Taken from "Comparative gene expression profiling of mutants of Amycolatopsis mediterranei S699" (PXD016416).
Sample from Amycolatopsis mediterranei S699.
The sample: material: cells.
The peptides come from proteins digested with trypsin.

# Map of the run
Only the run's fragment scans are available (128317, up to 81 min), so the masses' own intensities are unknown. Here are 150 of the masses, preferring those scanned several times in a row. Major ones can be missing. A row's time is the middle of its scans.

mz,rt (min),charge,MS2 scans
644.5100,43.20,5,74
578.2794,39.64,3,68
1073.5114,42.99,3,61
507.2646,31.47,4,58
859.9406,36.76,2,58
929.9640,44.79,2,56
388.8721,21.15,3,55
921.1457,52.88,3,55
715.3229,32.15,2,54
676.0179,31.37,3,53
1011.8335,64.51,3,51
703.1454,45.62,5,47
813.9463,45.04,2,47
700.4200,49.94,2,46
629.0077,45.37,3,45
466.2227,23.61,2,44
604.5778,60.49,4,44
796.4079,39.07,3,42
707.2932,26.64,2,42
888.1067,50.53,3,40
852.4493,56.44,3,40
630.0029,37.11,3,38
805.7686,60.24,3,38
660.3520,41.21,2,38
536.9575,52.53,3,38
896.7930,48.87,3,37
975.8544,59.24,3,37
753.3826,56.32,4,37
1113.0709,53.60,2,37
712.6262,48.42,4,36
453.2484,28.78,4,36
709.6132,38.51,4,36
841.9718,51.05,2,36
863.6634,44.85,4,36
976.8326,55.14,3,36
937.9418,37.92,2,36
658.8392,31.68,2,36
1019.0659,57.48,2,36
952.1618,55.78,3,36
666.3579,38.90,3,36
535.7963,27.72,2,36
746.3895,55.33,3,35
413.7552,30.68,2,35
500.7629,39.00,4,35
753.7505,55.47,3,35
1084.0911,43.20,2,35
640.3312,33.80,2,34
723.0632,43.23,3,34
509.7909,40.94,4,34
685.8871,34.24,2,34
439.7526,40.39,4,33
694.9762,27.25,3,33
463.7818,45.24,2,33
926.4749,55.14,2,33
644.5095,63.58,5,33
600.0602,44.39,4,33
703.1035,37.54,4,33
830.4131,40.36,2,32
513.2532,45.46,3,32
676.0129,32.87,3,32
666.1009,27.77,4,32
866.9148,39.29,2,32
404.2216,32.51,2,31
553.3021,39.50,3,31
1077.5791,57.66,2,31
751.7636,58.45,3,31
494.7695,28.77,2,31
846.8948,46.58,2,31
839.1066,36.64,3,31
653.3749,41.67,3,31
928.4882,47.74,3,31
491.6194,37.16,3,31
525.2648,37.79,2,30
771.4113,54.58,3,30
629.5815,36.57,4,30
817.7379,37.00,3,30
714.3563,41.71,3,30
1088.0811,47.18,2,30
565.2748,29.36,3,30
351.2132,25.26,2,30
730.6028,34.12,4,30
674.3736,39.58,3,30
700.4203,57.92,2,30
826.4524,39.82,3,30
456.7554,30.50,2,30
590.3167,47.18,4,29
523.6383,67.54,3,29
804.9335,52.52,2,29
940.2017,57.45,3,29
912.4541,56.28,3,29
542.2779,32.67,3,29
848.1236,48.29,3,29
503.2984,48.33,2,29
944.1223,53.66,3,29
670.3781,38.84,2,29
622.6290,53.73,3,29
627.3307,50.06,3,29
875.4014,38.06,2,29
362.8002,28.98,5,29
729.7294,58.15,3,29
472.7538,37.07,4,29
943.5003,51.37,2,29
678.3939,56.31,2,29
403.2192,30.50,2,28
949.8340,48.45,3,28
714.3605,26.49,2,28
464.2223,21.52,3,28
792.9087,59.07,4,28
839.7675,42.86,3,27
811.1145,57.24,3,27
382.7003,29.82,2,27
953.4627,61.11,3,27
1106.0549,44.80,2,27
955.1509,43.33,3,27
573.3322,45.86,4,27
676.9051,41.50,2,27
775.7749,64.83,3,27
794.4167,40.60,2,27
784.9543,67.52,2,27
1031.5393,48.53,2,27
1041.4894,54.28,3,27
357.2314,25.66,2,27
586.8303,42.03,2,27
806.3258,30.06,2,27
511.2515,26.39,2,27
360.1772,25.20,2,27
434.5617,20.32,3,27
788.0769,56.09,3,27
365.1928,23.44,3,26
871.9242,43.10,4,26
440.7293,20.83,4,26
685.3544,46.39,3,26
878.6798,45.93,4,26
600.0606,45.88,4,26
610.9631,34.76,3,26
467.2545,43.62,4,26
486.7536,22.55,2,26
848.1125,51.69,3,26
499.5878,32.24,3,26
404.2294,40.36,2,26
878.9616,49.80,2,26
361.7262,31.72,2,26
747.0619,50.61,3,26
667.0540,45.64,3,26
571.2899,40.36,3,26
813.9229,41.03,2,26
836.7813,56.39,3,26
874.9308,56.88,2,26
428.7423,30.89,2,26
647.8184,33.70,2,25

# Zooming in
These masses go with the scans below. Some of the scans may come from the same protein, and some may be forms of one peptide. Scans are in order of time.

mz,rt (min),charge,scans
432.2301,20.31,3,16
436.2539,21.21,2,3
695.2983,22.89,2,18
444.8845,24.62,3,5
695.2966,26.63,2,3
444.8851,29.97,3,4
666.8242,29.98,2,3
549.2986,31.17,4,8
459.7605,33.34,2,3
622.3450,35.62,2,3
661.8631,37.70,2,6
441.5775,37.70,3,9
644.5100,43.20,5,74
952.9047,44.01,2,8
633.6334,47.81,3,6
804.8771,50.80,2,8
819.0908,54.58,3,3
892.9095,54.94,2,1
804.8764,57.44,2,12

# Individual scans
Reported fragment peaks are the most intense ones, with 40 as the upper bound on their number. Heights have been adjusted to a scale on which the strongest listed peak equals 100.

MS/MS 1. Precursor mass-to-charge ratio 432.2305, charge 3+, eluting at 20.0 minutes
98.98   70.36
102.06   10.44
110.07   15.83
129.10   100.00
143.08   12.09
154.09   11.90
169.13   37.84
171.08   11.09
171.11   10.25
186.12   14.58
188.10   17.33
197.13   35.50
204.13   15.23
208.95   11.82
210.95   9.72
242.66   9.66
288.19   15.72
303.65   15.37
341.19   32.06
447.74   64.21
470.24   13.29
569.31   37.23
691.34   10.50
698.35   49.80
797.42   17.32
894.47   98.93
Potential peptides: {"NTGKPVEVEHGK": "99%"}
Peaks accounted for:
- 204.13: y2
- 341.19: y3
- 470.24: y4
- 569.31: y5
- 698.35: y6
- 797.42: y7
- 894.47: y8
- 447.74: y8++
- 129.10: y1-H2O
- 186.12: y2-H2O
- 188.10: a2
- 169.13: internal PV-CO
- 197.13: internal PV
- 691.34: internal PVEVEH
- 102.06: immonium E
- 110.07: immonium H

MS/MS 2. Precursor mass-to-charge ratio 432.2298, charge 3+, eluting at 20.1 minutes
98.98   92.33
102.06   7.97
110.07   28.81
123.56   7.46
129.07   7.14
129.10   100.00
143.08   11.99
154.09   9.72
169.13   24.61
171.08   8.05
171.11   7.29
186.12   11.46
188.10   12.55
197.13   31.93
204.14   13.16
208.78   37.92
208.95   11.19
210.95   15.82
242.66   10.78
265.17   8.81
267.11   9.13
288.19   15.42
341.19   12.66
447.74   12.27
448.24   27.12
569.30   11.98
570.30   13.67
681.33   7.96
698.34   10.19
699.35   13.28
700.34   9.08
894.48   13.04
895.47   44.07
The same precursor as scan 1 and at about the same time. Recurring here: scan 1's y2, y3, y5, y6, y8 and y8++.
Potential peptides: {"NTGKPVEVEHGK": "90%"}
Peaks accounted for:
- 204.14: y2
- 341.19: y3
- 569.30: y5
- 698.34: y6
- 894.48: y8
- 447.74: y8++
- 129.10: y1-H2O
- 186.12: y2-H2O
- 188.10: a2
- 102.06: immonium E
- 110.07: immonium H

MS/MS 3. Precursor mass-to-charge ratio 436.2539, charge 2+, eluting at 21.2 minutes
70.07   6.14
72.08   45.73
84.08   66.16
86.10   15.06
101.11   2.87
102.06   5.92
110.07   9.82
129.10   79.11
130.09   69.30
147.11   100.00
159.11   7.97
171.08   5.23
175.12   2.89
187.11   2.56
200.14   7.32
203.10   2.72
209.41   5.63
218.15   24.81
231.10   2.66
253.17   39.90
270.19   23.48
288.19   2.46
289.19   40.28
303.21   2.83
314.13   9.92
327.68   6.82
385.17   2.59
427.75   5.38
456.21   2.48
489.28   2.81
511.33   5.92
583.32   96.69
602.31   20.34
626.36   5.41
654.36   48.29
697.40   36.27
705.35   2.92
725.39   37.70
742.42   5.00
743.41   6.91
Potential peptides: {"LRPTDAAK": "98%"}
Peaks accounted for:
- 147.11: y1
- 218.15: y2
- 289.19: y3
- 602.31: y6
- 270.19: b2
- 583.32: b5
- 654.36: b6
- 327.68: b6++
- 725.39: b7
- 129.10: y1-H2O
- 130.09: y1-NH3
- 200.14: y2-H2O
- 253.17: b2-NH3
- 626.36: a6
- 697.40: a7
- 314.13: internal PTD
- 385.17: internal PTDA
- 456.21: internal PTDAA
- 70.07: immonium P
- 84.08: immonium K-NH3
- 86.10: immonium L/I
- 101.11: immonium K

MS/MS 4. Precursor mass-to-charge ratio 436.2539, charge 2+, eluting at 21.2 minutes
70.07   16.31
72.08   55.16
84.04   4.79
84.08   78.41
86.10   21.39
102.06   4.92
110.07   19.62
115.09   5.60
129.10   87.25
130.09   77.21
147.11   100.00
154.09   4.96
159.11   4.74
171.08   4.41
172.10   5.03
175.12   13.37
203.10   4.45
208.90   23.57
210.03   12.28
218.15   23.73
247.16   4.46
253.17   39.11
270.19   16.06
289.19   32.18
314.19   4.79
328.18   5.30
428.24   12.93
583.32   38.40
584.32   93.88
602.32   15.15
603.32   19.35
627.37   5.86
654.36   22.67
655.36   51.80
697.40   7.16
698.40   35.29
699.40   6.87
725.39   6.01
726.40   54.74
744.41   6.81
Same precursor as scan 3 and at about the same time. Shared peaks include scan 3's b2, b5, b6, b7, y1, y2, y3 and y6.
Potential peptides: {"LRPTDAAK": "98%"}
Peaks accounted for:
- 147.11: y1
- 218.15: y2
- 289.19: y3
- 602.32: y6
- 270.19: b2
- 583.32: b5
- 654.36: b6
- 725.39: b7
- 129.10: y1-H2O
- 130.09: y1-NH3
- 253.17: b2-NH3
- 697.40: a7
- 70.07: immonium P
- 84.08: immonium K-NH3
- 86.10: immonium L/I

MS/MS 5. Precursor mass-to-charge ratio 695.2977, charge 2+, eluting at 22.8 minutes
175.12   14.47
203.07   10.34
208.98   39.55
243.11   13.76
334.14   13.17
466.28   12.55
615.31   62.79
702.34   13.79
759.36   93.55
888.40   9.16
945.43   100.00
Potential peptides: {"SDNQGEGSPEVDR": "99%"}
Peaks accounted for:
- 175.12: y1
- 615.31: y5
- 702.34: y6
- 759.36: y7
- 888.40: y8
- 945.43: y9
- 203.07: b2
- 243.11: internal NQ

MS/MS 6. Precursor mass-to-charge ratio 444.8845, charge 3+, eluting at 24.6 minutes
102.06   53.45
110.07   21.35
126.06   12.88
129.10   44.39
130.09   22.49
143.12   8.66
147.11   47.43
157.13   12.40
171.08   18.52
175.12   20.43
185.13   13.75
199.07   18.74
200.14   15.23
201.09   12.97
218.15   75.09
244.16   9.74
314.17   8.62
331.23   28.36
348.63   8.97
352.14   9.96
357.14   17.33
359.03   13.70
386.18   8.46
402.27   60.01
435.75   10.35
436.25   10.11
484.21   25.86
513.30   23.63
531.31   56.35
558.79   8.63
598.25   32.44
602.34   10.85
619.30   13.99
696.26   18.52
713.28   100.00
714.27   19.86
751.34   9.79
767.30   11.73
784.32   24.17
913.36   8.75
Potential peptides: {"ESERNDAEALAK": "99%"}
Peaks accounted for:
- 147.11: y1
- 218.15: y2
- 331.23: y3
- 402.27: y4
- 531.31: y5
- 558.79: y10++
- 129.10: y1-H2O
- 130.09: y1-NH3
- 200.14: y2-H2O
- 513.30: y5-H2O
- 199.07: b2-H2O
- 484.21: b4-H2O
- 598.25: b5-H2O
- 713.28: b6-H2O
- 714.27: b6-NH3
- 357.14: b6-H2O++
- 784.32: b7-H2O
- 913.36: b8-H2O
- 102.06: a1
- 157.13: internal AL-CO
- 185.13: internal AL
- 201.09: internal AE
- 314.17: internal EAL
- 386.18: internal RND

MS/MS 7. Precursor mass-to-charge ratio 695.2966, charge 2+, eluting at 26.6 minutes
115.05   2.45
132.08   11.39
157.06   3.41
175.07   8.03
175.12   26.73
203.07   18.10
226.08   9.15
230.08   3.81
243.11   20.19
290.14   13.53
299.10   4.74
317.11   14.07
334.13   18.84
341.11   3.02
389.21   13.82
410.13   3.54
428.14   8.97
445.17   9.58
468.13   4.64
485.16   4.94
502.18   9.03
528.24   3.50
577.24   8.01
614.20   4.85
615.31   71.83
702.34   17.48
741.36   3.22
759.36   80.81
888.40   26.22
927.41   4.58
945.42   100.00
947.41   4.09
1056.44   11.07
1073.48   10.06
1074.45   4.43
Same precursor as scan 5, but 4 min later. Shared peaks include that scan's b2, y1, y5, y6, y7, y8 and y9.
Potential peptides: {"SDNQGEGSPEVDR": "99%"}
Peaks accounted for:
- 175.12: y1
- 290.14: y2
- 389.21: y3
- 615.31: y5
- 702.34: y6
- 759.36: y7
- 888.40: y8
- 945.42: y9
- 1073.48: y10
- 203.07: b2
- 317.11: b3
- 445.17: b4
- 502.18: b5
- 927.41: y9-H2O
- 528.24: y10-H2O++
- 299.10: b3-H2O
- 428.14: b4-NH3
- 485.16: b5-NH3
- 614.20: b6-NH3
- 175.07: a2
- 230.08: internal DN
- 243.11: internal NQ

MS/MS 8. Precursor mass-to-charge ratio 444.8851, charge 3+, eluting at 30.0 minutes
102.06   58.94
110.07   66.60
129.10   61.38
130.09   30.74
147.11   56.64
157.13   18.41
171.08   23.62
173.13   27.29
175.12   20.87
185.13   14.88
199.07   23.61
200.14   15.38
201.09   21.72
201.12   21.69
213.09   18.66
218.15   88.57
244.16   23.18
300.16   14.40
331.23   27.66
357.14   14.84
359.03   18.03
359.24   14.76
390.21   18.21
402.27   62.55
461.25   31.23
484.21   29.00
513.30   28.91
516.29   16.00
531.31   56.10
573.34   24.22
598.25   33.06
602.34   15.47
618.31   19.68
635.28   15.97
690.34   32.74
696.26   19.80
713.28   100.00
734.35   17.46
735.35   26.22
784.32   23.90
The same precursor as scan 6, but 5 min later. Shared peaks include scan 6's y1, y2, y3, y4 and y5.
Potential peptides: {"ESERNDAEALAK": "99%"}
Peaks accounted for:
- 147.11: y1
- 218.15: y2
- 331.23: y3
- 402.27: y4
- 531.31: y5
- 602.34: y6
- 129.10: y1-H2O
- 130.09: y1-NH3
- 200.14: y2-H2O
- 201.12: y2-NH3
- 513.30: y5-H2O
- 199.07: b2-H2O
- 484.21: b4-H2O
- 598.25: b5-H2O
- 713.28: b6-H2O
- 357.14: b6-H2O++
- 784.32: b7-H2O
- 102.06: a1
- 157.13: internal AL-CO
- 185.13: internal AL
- 201.09: internal AE

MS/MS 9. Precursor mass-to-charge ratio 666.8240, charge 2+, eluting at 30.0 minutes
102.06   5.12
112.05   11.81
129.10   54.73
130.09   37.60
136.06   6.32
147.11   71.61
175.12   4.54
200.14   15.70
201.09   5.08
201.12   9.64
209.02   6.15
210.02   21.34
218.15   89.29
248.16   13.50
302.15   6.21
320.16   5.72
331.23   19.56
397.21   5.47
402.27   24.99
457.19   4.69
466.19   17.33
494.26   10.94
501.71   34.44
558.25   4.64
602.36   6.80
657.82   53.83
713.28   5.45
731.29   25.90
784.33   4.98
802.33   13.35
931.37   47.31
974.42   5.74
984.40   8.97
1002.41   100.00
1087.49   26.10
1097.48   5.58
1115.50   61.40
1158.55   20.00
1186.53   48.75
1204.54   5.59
Same neutral mass as scan 8, in a different charge state and at about the same time. The peaks in common include scan 8's y1, y2, y3 and y4.
Potential peptides: {"ESERNDAEALAK": "99%"}
Peaks accounted for:
- 147.11: y1
- 218.15: y2
- 331.23: y3
- 402.27: y4
- 494.26: y9++
- 731.29: b6
- 802.33: b7
- 931.37: b8
- 466.19: b8++
- 1002.41: b9
- 501.71: b9++
- 1115.50: b10
- 558.25: b10++
- 1186.53: b11
- 129.10: y1-H2O
- 130.09: y1-NH3
- 200.14: y2-H2O
- 201.12: y2-NH3
- 713.28: b6-H2O
- 784.33: b7-H2O
- 457.19: b8-H2O++
- 984.40: b9-H2O
- 1097.48: b10-H2O
- 102.06: a1
- 974.42: a9
- 657.82: parent-H2O++
- 201.09: internal AE

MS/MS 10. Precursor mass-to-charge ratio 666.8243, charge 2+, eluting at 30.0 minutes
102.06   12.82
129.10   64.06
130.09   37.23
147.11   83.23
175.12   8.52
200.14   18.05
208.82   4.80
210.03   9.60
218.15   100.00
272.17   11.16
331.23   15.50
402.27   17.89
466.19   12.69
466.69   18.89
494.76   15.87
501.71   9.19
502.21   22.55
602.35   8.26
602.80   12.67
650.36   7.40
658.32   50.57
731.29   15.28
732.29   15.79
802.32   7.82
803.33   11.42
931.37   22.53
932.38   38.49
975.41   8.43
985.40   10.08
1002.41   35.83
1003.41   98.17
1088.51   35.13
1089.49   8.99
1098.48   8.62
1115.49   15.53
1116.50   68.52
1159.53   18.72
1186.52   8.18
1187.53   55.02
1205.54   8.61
Same neutral mass as scan 8, at another charge and at about the same time. Recurring here: scan 8's y1, y2, y3, y4 and y6.
Potential peptides: {"ESERNDAEALAK": "99%"}
Peaks accounted for:
- 147.11: y1
- 218.15: y2
- 331.23: y3
- 402.27: y4
- 602.35: y6
- 731.29: b6
- 802.32: b7
- 931.37: b8
- 466.19: b8++
- 1002.41: b9
- 501.71: b9++
- 1115.49: b10
- 1186.52: b11
- 129.10: y1-H2O
- 130.09: y1-NH3
- 200.14: y2-H2O
- 102.06: a1
- 658.32: parent-NH3++

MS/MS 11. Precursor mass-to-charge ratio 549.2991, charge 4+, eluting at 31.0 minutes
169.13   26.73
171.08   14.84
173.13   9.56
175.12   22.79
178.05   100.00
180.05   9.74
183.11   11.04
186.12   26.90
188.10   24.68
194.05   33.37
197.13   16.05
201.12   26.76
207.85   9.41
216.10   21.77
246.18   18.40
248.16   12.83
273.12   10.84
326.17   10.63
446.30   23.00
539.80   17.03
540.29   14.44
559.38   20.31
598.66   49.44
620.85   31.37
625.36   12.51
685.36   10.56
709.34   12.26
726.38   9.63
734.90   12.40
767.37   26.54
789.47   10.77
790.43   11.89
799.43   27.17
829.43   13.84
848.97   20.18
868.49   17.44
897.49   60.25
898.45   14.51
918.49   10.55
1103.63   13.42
Potential peptides: {"NTGKPVEVEHGKETEISLVK": "99%"}
Peaks accounted for:
- 246.18: y2
- 446.30: y4
- 559.38: y5
- 789.47: y7
- 1103.63: y10
- 620.85: y11++
- 685.36: y12++
- 734.90: y13++
- 799.43: y14++
- 848.97: y15++
- 897.49: y16++
- 598.66: y16+++
- 216.10: b2
- 273.12: b3
- 726.38: b7
- 790.43: y14-H2O++
- 188.10: a2
- 169.13: internal PV-CO
- 173.13: internal IS-CO
- 183.11: internal IS-H2O
- 186.12: internal GK
- 197.13: internal PV
- 201.12: internal IS
- 326.17: internal PVE

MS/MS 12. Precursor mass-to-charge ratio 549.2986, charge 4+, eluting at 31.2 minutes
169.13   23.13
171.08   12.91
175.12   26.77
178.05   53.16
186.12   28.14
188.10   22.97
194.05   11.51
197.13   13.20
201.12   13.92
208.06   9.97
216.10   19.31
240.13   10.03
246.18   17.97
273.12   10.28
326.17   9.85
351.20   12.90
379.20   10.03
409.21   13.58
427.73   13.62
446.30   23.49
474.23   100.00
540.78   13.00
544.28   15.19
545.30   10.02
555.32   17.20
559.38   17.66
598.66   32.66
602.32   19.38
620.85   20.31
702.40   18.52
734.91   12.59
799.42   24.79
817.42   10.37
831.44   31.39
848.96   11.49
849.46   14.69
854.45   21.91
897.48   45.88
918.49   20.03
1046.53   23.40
The same precursor as scan 11 and at about the same time. Recurring here: that scan's y4, y5, y11++, y13++, y14++, y15++, y16++ and y16+++.
Potential peptides: {"NTGKPVEVEHGKETEISLVK": "99%"}
Peaks accounted for:
- 246.18: y2
- 446.30: y4
- 559.38: y5
- 620.85: y11++
- 734.91: y13++
- 799.42: y14++
- 848.96: y15++
- 897.48: y16++
- 598.66: y16+++
- 216.10: b2
- 273.12: b3
- 188.10: a2
- 326.17: internal PVE
- 849.46: y15++ 13C

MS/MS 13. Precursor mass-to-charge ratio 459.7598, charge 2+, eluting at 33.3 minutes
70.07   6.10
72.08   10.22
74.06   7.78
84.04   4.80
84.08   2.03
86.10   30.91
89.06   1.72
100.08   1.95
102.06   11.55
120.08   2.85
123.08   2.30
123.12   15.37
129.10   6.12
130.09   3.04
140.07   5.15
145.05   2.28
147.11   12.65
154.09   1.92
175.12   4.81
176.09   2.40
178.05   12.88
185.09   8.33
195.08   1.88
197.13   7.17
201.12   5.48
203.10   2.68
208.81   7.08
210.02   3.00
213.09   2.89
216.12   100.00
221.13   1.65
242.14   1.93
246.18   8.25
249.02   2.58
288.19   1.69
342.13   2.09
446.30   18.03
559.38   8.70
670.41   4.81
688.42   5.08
Relative to scan 12, the neutral mass is about 1275.66 Da lighter. Recurring here: that scan's y2, y4 and y5.
Potential peptides: {"ETEISLVK": "99%"}
Peaks accounted for:
- 147.11: y1
- 246.18: y2
- 446.30: y4
- 559.38: y5
- 688.42: y6
- 129.10: y1-H2O
- 130.09: y1-NH3
- 670.41: y6-H2O
- 213.09: b2-H2O
- 342.13: b3-H2O
- 102.06: a1
- 203.10: a2
- 72.08: immonium V
- 74.06: immonium T
- 84.04: immonium E-H2O
- 84.08: immonium K-NH3
- 86.10: immonium L/I

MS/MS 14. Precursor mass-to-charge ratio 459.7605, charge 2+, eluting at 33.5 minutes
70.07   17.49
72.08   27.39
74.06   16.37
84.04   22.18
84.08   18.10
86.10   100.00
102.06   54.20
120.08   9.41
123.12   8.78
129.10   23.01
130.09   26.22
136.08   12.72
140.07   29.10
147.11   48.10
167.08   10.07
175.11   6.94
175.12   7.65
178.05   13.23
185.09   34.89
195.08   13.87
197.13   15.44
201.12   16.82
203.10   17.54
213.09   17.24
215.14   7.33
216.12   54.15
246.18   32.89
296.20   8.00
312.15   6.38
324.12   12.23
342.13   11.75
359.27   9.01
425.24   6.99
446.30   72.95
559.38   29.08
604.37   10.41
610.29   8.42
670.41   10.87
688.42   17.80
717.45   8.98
The same precursor as scan 13 and at about the same time. The peaks in common include scan 13's y1, y2, y4, y5 and y6.
Potential peptides: {"ETEISLVK": "99%"}
Peaks accounted for:
- 147.11: y1
- 246.18: y2
- 359.27: y3
- 446.30: y4
- 559.38: y5
- 688.42: y6
- 129.10: y1-H2O
- 130.09: y1-NH3
- 215.14: y4-NH3++
- 670.41: y6-H2O
- 213.09: b2-H2O
- 342.13: b3-H2O
- 102.06: a1
- 203.10: a2
- 201.12: internal IS
- 72.08: immonium V
- 74.06: immonium T
- 84.04: immonium E-H2O
- 84.08: immonium K-NH3
- 86.10: immonium L/I

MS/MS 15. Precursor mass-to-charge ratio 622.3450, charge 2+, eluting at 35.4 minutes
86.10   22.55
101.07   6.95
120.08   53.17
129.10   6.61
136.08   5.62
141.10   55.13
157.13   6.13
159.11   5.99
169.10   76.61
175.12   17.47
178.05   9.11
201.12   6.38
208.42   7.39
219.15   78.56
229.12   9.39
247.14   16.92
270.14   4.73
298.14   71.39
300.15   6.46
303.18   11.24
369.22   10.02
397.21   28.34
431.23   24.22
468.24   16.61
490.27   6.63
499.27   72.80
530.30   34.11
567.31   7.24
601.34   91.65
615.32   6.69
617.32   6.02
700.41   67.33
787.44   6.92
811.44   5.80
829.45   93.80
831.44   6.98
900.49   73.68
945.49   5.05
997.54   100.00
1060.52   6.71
Potential peptides: {"FVPAEVAVQQR": "99%"}
Peaks accounted for:
- 175.12: y1
- 303.18: y2
- 431.23: y3
- 530.30: y4
- 601.34: y5
- 700.41: y6
- 829.45: y7
- 900.49: y8
- 997.54: y9
- 499.27: y9++
- 247.14: b2
- 811.44: y7-H2O
- 490.27: y9-H2O++
- 219.15: a2
- 141.10: internal PA-CO
- 169.10: internal PA
- 201.12: internal EV-CO
- 229.12: internal EV
- 298.14: internal PAE
- 300.15: internal AEV
- 397.21: internal VPAE
- 468.24: internal PAEVA
- 567.31: internal PAEVAV
- 101.07: immonium Q
- 120.08: immonium F

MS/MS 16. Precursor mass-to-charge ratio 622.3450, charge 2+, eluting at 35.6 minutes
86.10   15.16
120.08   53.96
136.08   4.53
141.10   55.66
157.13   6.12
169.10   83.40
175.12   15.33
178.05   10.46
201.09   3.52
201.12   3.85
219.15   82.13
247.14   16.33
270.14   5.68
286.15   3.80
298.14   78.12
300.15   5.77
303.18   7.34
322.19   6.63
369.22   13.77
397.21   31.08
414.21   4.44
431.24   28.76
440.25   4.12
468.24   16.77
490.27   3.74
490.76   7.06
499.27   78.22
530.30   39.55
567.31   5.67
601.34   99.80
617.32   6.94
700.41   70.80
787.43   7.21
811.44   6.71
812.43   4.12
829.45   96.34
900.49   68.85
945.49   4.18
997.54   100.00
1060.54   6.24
Same precursor as scan 15 and at about the same time. Shared peaks include scan 15's y3, y4, y5, y6, y7, y8, y9 and y9++.
Potential peptides: {"FVPAEVAVQQR": "99%"}
Peaks accounted for:
- 175.12: y1
- 303.18: y2
- 431.24: y3
- 530.30: y4
- 601.34: y5
- 700.41: y6
- 829.45: y7
- 900.49: y8
- 997.54: y9
- 499.27: y9++
- 247.14: b2
- 286.15: y2-NH3
- 414.21: y3-NH3
- 811.44: y7-H2O
- 812.43: y7-NH3
- 490.27: y9-H2O++
- 490.76: y9-NH3++
- 219.15: a2
- 141.10: internal PA-CO
- 169.10: internal PA
- 201.09: internal AE
- 298.14: internal PAE
- 300.15: internal AEV
- 397.21: internal VPAE
- 468.24: internal PAEVA
- 567.31: internal PAEVAV
- 120.08: immonium F

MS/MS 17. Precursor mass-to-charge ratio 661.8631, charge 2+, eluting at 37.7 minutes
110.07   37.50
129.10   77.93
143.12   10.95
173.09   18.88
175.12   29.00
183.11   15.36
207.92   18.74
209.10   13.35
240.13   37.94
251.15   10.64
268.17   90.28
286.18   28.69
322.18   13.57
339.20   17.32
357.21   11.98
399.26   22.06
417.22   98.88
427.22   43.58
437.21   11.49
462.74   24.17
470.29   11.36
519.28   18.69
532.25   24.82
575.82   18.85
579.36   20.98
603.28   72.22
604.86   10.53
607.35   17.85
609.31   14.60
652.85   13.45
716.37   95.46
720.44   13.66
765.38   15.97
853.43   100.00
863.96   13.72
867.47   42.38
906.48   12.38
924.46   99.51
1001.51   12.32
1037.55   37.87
Potential peptides: {"ATILAHLADAGNR": "99%"}
Peaks accounted for:
- 175.12: y1
- 417.22: y4
- 532.25: y5
- 603.28: y6
- 716.37: y7
- 853.43: y8
- 427.22: y8++
- 924.46: y9
- 462.74: y9++
- 1037.55: y10
- 519.28: y10++
- 575.82: y11++
- 173.09: b2
- 286.18: b3
- 399.26: b4
- 470.29: b5
- 607.35: b6
- 720.44: b7
- 268.17: b3-H2O
- 579.36: a6
- 652.85: parent-H2O++
- 209.10: internal AH
- 251.15: internal HL
- 322.18: internal LAH
- 437.21: internal HLAD
- 110.07: immonium H

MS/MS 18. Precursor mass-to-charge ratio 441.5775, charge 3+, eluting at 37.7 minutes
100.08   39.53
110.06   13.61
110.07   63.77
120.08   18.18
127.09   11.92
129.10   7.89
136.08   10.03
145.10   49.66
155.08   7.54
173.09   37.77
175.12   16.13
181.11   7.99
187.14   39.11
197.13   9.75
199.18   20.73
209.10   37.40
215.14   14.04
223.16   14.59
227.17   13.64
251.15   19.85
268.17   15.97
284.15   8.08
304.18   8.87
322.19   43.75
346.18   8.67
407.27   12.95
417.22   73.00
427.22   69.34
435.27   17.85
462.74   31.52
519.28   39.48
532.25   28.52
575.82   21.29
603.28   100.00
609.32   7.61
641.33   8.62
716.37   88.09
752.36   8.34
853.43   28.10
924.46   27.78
The same neutral mass as scan 17, in a different charge state and at about the same time. Shared peaks include scan 17's y6, y7, y8, y8++, y9, y9++, y10++ and y11++.
Potential peptides: {"ATILAHLADAGNR": "99%"}
Peaks accounted for:
- 175.12: y1
- 346.18: y3
- 417.22: y4
- 532.25: y5
- 603.28: y6
- 716.37: y7
- 853.43: y8
- 427.22: y8++
- 924.46: y9
- 462.74: y9++
- 519.28: y10++
- 575.82: y11++
- 173.09: b2
- 155.08: b2-H2O
- 268.17: b3-H2O
- 145.10: a2
- 181.11: internal AH-CO
- 187.14: internal TI-CO
- 197.13: internal TI-H2O
- 199.18: internal IL-CO
- 209.10: internal AH
- 215.14: internal TI
- 223.16: internal HL-CO
- 227.17: internal IL
- 251.15: internal HL
- 322.19: internal LAH
- 435.27: internal ILAH
- 110.07: immonium H

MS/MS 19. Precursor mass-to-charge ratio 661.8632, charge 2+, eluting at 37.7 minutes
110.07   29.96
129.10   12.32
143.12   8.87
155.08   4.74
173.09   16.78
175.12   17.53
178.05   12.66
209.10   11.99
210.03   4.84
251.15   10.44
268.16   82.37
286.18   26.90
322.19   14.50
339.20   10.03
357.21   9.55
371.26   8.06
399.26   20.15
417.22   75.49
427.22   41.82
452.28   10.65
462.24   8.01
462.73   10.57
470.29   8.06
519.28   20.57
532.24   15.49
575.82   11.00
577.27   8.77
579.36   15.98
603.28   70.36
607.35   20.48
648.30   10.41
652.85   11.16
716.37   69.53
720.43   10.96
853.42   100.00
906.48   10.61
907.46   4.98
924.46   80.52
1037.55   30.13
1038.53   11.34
Same precursor as scan 17 and at about the same time. Shared peaks include scan 17's y7, y8, y8++, y9, y9++, y10, y10++ and y11++.
Potential peptides: {"ATILAHLADAGNR": "99%"}
Peaks accounted for:
- 175.12: y1
- 417.22: y4
- 532.24: y5
- 603.28: y6
- 716.37: y7
- 853.42: y8
- 427.22: y8++
- 924.46: y9
- 462.73: y9++
- 1037.55: y10
- 519.28: y10++
- 575.82: y11++
- 173.09: b2
- 286.18: b3
- 399.26: b4
- 470.29: b5
- 607.35: b6
- 155.08: b2-H2O
- 268.16: b3-H2O
- 452.28: b5-H2O
- 371.26: a4
- 579.36: a6
- 652.85: parent-H2O++
- 209.10: internal AH
- 251.15: internal HL
- 322.19: internal LAH
- 110.07: immonium H

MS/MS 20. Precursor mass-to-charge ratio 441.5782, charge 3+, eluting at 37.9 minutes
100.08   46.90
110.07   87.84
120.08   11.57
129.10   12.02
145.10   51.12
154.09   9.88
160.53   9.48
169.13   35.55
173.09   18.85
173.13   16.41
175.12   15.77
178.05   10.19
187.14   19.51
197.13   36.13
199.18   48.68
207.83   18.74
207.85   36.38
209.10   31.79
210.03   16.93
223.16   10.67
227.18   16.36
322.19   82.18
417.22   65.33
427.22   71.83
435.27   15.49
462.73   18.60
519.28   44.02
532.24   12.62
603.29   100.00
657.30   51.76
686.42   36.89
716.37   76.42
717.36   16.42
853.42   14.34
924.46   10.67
Same neutral mass as scan 19, at another charge and at about the same time. Shared peaks include that scan's y5, y6, y7, y8, y8++, y9, y9++ and y10++.
Potential peptides: {"ATILAHLADAGNR": "99%"}
Peaks accounted for:
- 175.12: y1
- 417.22: y4
- 532.24: y5
- 603.29: y6
- 716.37: y7
- 853.42: y8
- 427.22: y8++
- 924.46: y9
- 462.73: y9++
- 519.28: y10++
- 173.09: b2
- 145.10: a2
- 199.18: internal IL-CO
- 209.10: internal AH
- 227.18: internal IL
- 322.19: internal LAH
- 435.27: internal ILAH
- 110.07: immonium H

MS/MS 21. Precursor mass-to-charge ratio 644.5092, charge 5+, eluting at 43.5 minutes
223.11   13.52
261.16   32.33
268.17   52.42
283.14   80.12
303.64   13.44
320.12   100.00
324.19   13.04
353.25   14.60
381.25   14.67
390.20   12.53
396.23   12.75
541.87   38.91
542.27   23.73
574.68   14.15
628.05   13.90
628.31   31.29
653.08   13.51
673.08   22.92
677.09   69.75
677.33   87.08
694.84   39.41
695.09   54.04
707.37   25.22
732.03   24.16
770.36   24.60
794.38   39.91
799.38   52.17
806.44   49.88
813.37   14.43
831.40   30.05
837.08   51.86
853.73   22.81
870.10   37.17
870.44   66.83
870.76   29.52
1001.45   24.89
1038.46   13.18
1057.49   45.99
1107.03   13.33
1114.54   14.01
Potential peptides: unassigned

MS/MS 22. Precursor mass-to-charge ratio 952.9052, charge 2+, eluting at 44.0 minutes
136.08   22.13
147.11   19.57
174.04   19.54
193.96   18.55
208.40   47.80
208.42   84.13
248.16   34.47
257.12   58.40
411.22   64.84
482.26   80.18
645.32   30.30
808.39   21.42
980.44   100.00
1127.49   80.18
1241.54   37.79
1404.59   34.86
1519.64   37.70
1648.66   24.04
Potential peptides: {"AGQEDYNFGDYYAYTK": "99%"}
Peaks accounted for:
- 147.11: y1
- 248.16: y2
- 411.22: y3
- 482.26: y4
- 645.32: y5
- 808.39: y6
- 980.44: y8
- 1127.49: y9
- 1241.54: y10
- 1404.59: y11
- 1519.64: y12
- 1648.66: y13
- 257.12: b3
- 136.08: immonium Y

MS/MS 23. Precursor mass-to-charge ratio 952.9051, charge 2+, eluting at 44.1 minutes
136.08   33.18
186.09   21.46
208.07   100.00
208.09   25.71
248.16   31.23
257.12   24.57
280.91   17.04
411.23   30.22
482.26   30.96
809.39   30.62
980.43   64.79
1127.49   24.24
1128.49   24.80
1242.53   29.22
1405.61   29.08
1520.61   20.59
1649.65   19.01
The same precursor as scan 22 and at about the same time. Recurring here: scan 22's b3, y2, y3, y4, y8 and y9.
Potential peptides: {"AGQEDYNFGDYYAYTK": "90%"}
Peaks accounted for:
- 248.16: y2
- 411.23: y3
- 482.26: y4
- 980.43: y8
- 1127.49: y9
- 257.12: b3
- 186.09: internal GQ
- 136.08: immonium Y
- 1128.49: y9 13C

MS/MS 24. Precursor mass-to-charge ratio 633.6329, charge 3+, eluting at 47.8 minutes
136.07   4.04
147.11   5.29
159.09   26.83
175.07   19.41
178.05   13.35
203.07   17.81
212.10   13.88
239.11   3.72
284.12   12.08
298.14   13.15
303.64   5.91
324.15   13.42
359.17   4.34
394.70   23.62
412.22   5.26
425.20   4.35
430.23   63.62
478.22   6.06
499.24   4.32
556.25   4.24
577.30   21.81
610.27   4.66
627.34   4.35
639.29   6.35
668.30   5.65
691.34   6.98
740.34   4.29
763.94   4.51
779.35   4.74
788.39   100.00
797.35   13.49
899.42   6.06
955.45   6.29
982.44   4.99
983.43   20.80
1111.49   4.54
Potential peptides: {"DSLWHTGWQPNFPGEK": "99%"}
Peaks accounted for:
- 147.11: y1
- 430.23: y4
- 577.30: y5
- 691.34: y6
- 788.39: y7
- 394.70: y7++
- 203.07: b2
- 639.29: b5
- 740.34: b6
- 797.35: b7
- 983.43: b8
- 1111.49: b9
- 556.25: b9++
- 412.22: y4-H2O
- 899.42: y8-NH3
- 298.14: b3-H2O
- 779.35: b7-H2O
- 175.07: a2
- 955.45: a8
- 212.10: internal PN
- 239.11: internal HT
- 284.12: internal PGE
- 324.15: internal WH
- 359.17: internal PNF
- 425.20: internal WHT
- 159.09: immonium W

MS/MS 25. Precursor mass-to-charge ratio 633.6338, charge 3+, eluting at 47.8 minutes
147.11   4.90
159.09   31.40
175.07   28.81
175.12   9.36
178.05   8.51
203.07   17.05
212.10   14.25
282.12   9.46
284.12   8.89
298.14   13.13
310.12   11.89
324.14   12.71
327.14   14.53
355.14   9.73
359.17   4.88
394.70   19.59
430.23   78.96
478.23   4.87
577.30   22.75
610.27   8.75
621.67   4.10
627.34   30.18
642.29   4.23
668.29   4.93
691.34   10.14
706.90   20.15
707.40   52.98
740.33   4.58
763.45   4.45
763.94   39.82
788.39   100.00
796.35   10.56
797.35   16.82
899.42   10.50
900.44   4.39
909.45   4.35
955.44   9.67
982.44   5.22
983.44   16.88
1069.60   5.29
The same precursor as scan 24 and at about the same time. The peaks in common include scan 24's b7, b8, y1, y4, y5, y6, y7 and y7++.
Potential peptides: {"DSLWHTGWQPNFPGEK": "99%"}
Peaks accounted for:
- 147.11: y1
- 430.23: y4
- 577.30: y5
- 691.34: y6
- 788.39: y7
- 394.70: y7++
- 203.07: b2
- 740.33: b6
- 797.35: b7
- 983.44: b8
- 899.42: y8-NH3
- 298.14: b3-H2O
- 175.07: a2
- 955.44: a8
- 212.10: internal PN
- 284.12: internal PGE
- 324.14: internal WH
- 359.17: internal PNF
- 642.29: internal PNFPGE
- 159.09: immonium W

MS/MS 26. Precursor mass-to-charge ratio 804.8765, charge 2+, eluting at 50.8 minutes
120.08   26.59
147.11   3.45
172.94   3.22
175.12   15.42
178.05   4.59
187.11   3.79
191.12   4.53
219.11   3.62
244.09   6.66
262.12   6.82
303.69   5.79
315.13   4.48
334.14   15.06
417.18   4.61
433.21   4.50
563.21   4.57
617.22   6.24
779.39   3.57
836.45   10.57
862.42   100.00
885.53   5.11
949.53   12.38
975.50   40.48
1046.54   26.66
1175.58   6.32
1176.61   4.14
Potential peptides: {"GDFNEAIGPAFWER": "90%"}
Peaks accounted for:
- 175.12: y1
- 862.42: y7
- 975.50: y8
- 1046.54: y9
- 1175.58: y10
- 563.21: b5
- 617.22: b6-NH3
- 244.09: internal NE
- 262.12: internal FN
- 315.13: internal NEA
- 120.08: immonium F
Further peaks fit a co-eluting peptide: AFDVQVLGTM(+15.99)GLLTK [z=2] - y1 147.11, b2 219.11, b3 334.14, b4 433.21, y8 836.45, y9 949.53

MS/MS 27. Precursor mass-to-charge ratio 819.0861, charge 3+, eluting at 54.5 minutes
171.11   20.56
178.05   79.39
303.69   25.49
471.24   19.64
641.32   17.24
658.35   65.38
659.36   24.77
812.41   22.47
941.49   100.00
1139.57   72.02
Potential peptides: {"LGGALDGVEIVEYPTPWPVEGTR": "60%"}
Peaks accounted for:
- 658.35: y6
- 471.24: y8++
- 1139.57: y10
- 171.11: b2
- 812.41: b9
- 641.32: y6-NH3

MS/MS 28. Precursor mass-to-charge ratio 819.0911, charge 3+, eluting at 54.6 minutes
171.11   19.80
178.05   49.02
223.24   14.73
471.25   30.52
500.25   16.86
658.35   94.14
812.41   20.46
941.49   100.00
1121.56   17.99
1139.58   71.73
Potential peptides: {"LGGALDGVEIVEYPTPWPVEGTR": "60%"}
Peaks accounted for:
- 658.35: y6
- 941.49: y8
- 471.25: y8++
- 1139.58: y10
- 171.11: b2
- 812.41: b9
- 1121.56: y10-H2O

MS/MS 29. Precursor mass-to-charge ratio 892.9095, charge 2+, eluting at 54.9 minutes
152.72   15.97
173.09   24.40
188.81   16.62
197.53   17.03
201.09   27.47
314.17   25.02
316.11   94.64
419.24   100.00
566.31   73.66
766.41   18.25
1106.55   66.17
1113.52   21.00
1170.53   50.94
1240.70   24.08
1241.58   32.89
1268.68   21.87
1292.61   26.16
Potential peptides: {"AEDLDAGAM(+15.99)ETVFPFR": "90%"}
Peaks accounted for:
- 419.24: y3
- 566.31: y4
- 766.41: y6
- 1241.58: y11
- 201.09: b2
- 316.11: b3
- 1106.55: y10-CH4SO
- 1292.61: y12-CH4SO
- 173.09: a2

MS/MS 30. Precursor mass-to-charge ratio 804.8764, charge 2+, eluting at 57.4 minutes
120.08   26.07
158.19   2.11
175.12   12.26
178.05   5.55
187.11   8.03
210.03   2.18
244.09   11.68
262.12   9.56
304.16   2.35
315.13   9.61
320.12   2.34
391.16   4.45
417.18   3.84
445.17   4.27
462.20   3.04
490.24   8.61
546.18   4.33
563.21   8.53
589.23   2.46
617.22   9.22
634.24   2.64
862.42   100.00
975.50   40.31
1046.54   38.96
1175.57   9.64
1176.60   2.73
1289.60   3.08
Same precursor as scan 26, but 7 min later. Recurring here: scan 26's b5, y1, y7, y8, y9 and y10.
Potential peptides: {"GDFNEAIGPAFWER": "99%"}
Peaks accounted for:
- 175.12: y1
- 304.16: y2
- 490.24: y3
- 862.42: y7
- 975.50: y8
- 1046.54: y9
- 1175.57: y10
- 320.12: b3
- 563.21: b5
- 634.24: b6
- 546.18: b5-NH3
- 617.22: b6-NH3
- 244.09: internal NE
- 262.12: internal FN
- 315.13: internal NEA
- 391.16: internal FNE
- 462.20: internal FNEA
- 120.08: immonium F

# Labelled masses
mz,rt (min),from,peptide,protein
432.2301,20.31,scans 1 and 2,NTGKPVEVEHGK,Cytochrome bc1 complex Rieske iron-sulfur subunit (A0A9R0NU92)
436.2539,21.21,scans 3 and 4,LRPTDAAK,Cytochrome bc1 complex Rieske iron-sulfur subunit (A0A9R0NU92)
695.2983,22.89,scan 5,SDNQGEGSPEVDR,Cytochrome bc1 complex Rieske iron-sulfur subunit (A0A9R0NU92)
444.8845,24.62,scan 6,ESERNDAEALAK,Cytochrome bc1 complex Rieske iron-sulfur subunit (A0A9R0NU92)
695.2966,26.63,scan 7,SDNQGEGSPEVDR,Cytochrome bc1 complex Rieske iron-sulfur subunit (A0A9R0NU92)
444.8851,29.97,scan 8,ESERNDAEALAK,Cytochrome bc1 complex Rieske iron-sulfur subunit (A0A9R0NU92)
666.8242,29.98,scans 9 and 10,ESERNDAEALAK,Cytochrome bc1 complex Rieske iron-sulfur subunit (A0A9R0NU92)
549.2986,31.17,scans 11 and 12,NTGKPVEVEHGKETEISLVK,Cytochrome bc1 complex Rieske iron-sulfur subunit (A0A9R0NU92)
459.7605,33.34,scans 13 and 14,ETEISLVK,Cytochrome bc1 complex Rieske iron-sulfur subunit (A0A9R0NU92)
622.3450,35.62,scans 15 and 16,FVPAEVAVQQR,Cytochrome bc1 complex Rieske iron-sulfur subunit (A0A9R0NU92)
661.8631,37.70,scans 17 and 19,ATILAHLADAGNR,Cytochrome bc1 complex Rieske iron-sulfur subunit (A0A9R0NU92)
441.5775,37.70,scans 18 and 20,ATILAHLADAGNR,Cytochrome bc1 complex Rieske iron-sulfur subunit (A0A9R0NU92)
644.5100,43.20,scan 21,unknown,-
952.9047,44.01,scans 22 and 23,AGQEDYNFGDYYAYTK,Cytochrome bc1 complex Rieske iron-sulfur subunit (A0A9R0NU92)
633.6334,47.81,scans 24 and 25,DSLWHTGWQPNFPGEK,Cytochrome bc1 complex Rieske iron-sulfur subunit (A0A9R0NU92)
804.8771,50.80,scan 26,GDFNEAIGPAFWER,Cytochrome bc1 complex Rieske iron-sulfur subunit (A0A9R0NU92)
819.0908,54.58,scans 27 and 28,LGGALDGVEIVEYPTPWPVEGTR (uncertain),"Cytochrome bc1 complex Rieske iron-sulfur subunit (A0A9R0NU92), if the peptide is right"
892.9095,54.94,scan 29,AEDLDAGAM(+15.99)ETVFPFR,Cytochrome bc1 complex Rieske iron-sulfur subunit (A0A9R0NU92)
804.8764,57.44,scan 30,GDFNEAIGPAFWER,Cytochrome bc1 complex Rieske iron-sulfur subunit (A0A9R0NU92)

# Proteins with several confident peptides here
- Scans 1, 2, 3, 4, 5, 6, 7, 8, 9, 10, 11, 12, 13, 14, 15, 16, 17, 18, 19, 20, 22, 23, 24, 25, 26, 29 and 30: 12 peptides of Cytochrome bc1 complex Rieske iron-sulfur subunit (RAM_11215, A0A9R0NU92). These scans cover residues 122-158, 202-217, 223-270, 284-291, 296-311 and 373-386 of its 388 residues. Scans 27 and 28 may belong here too.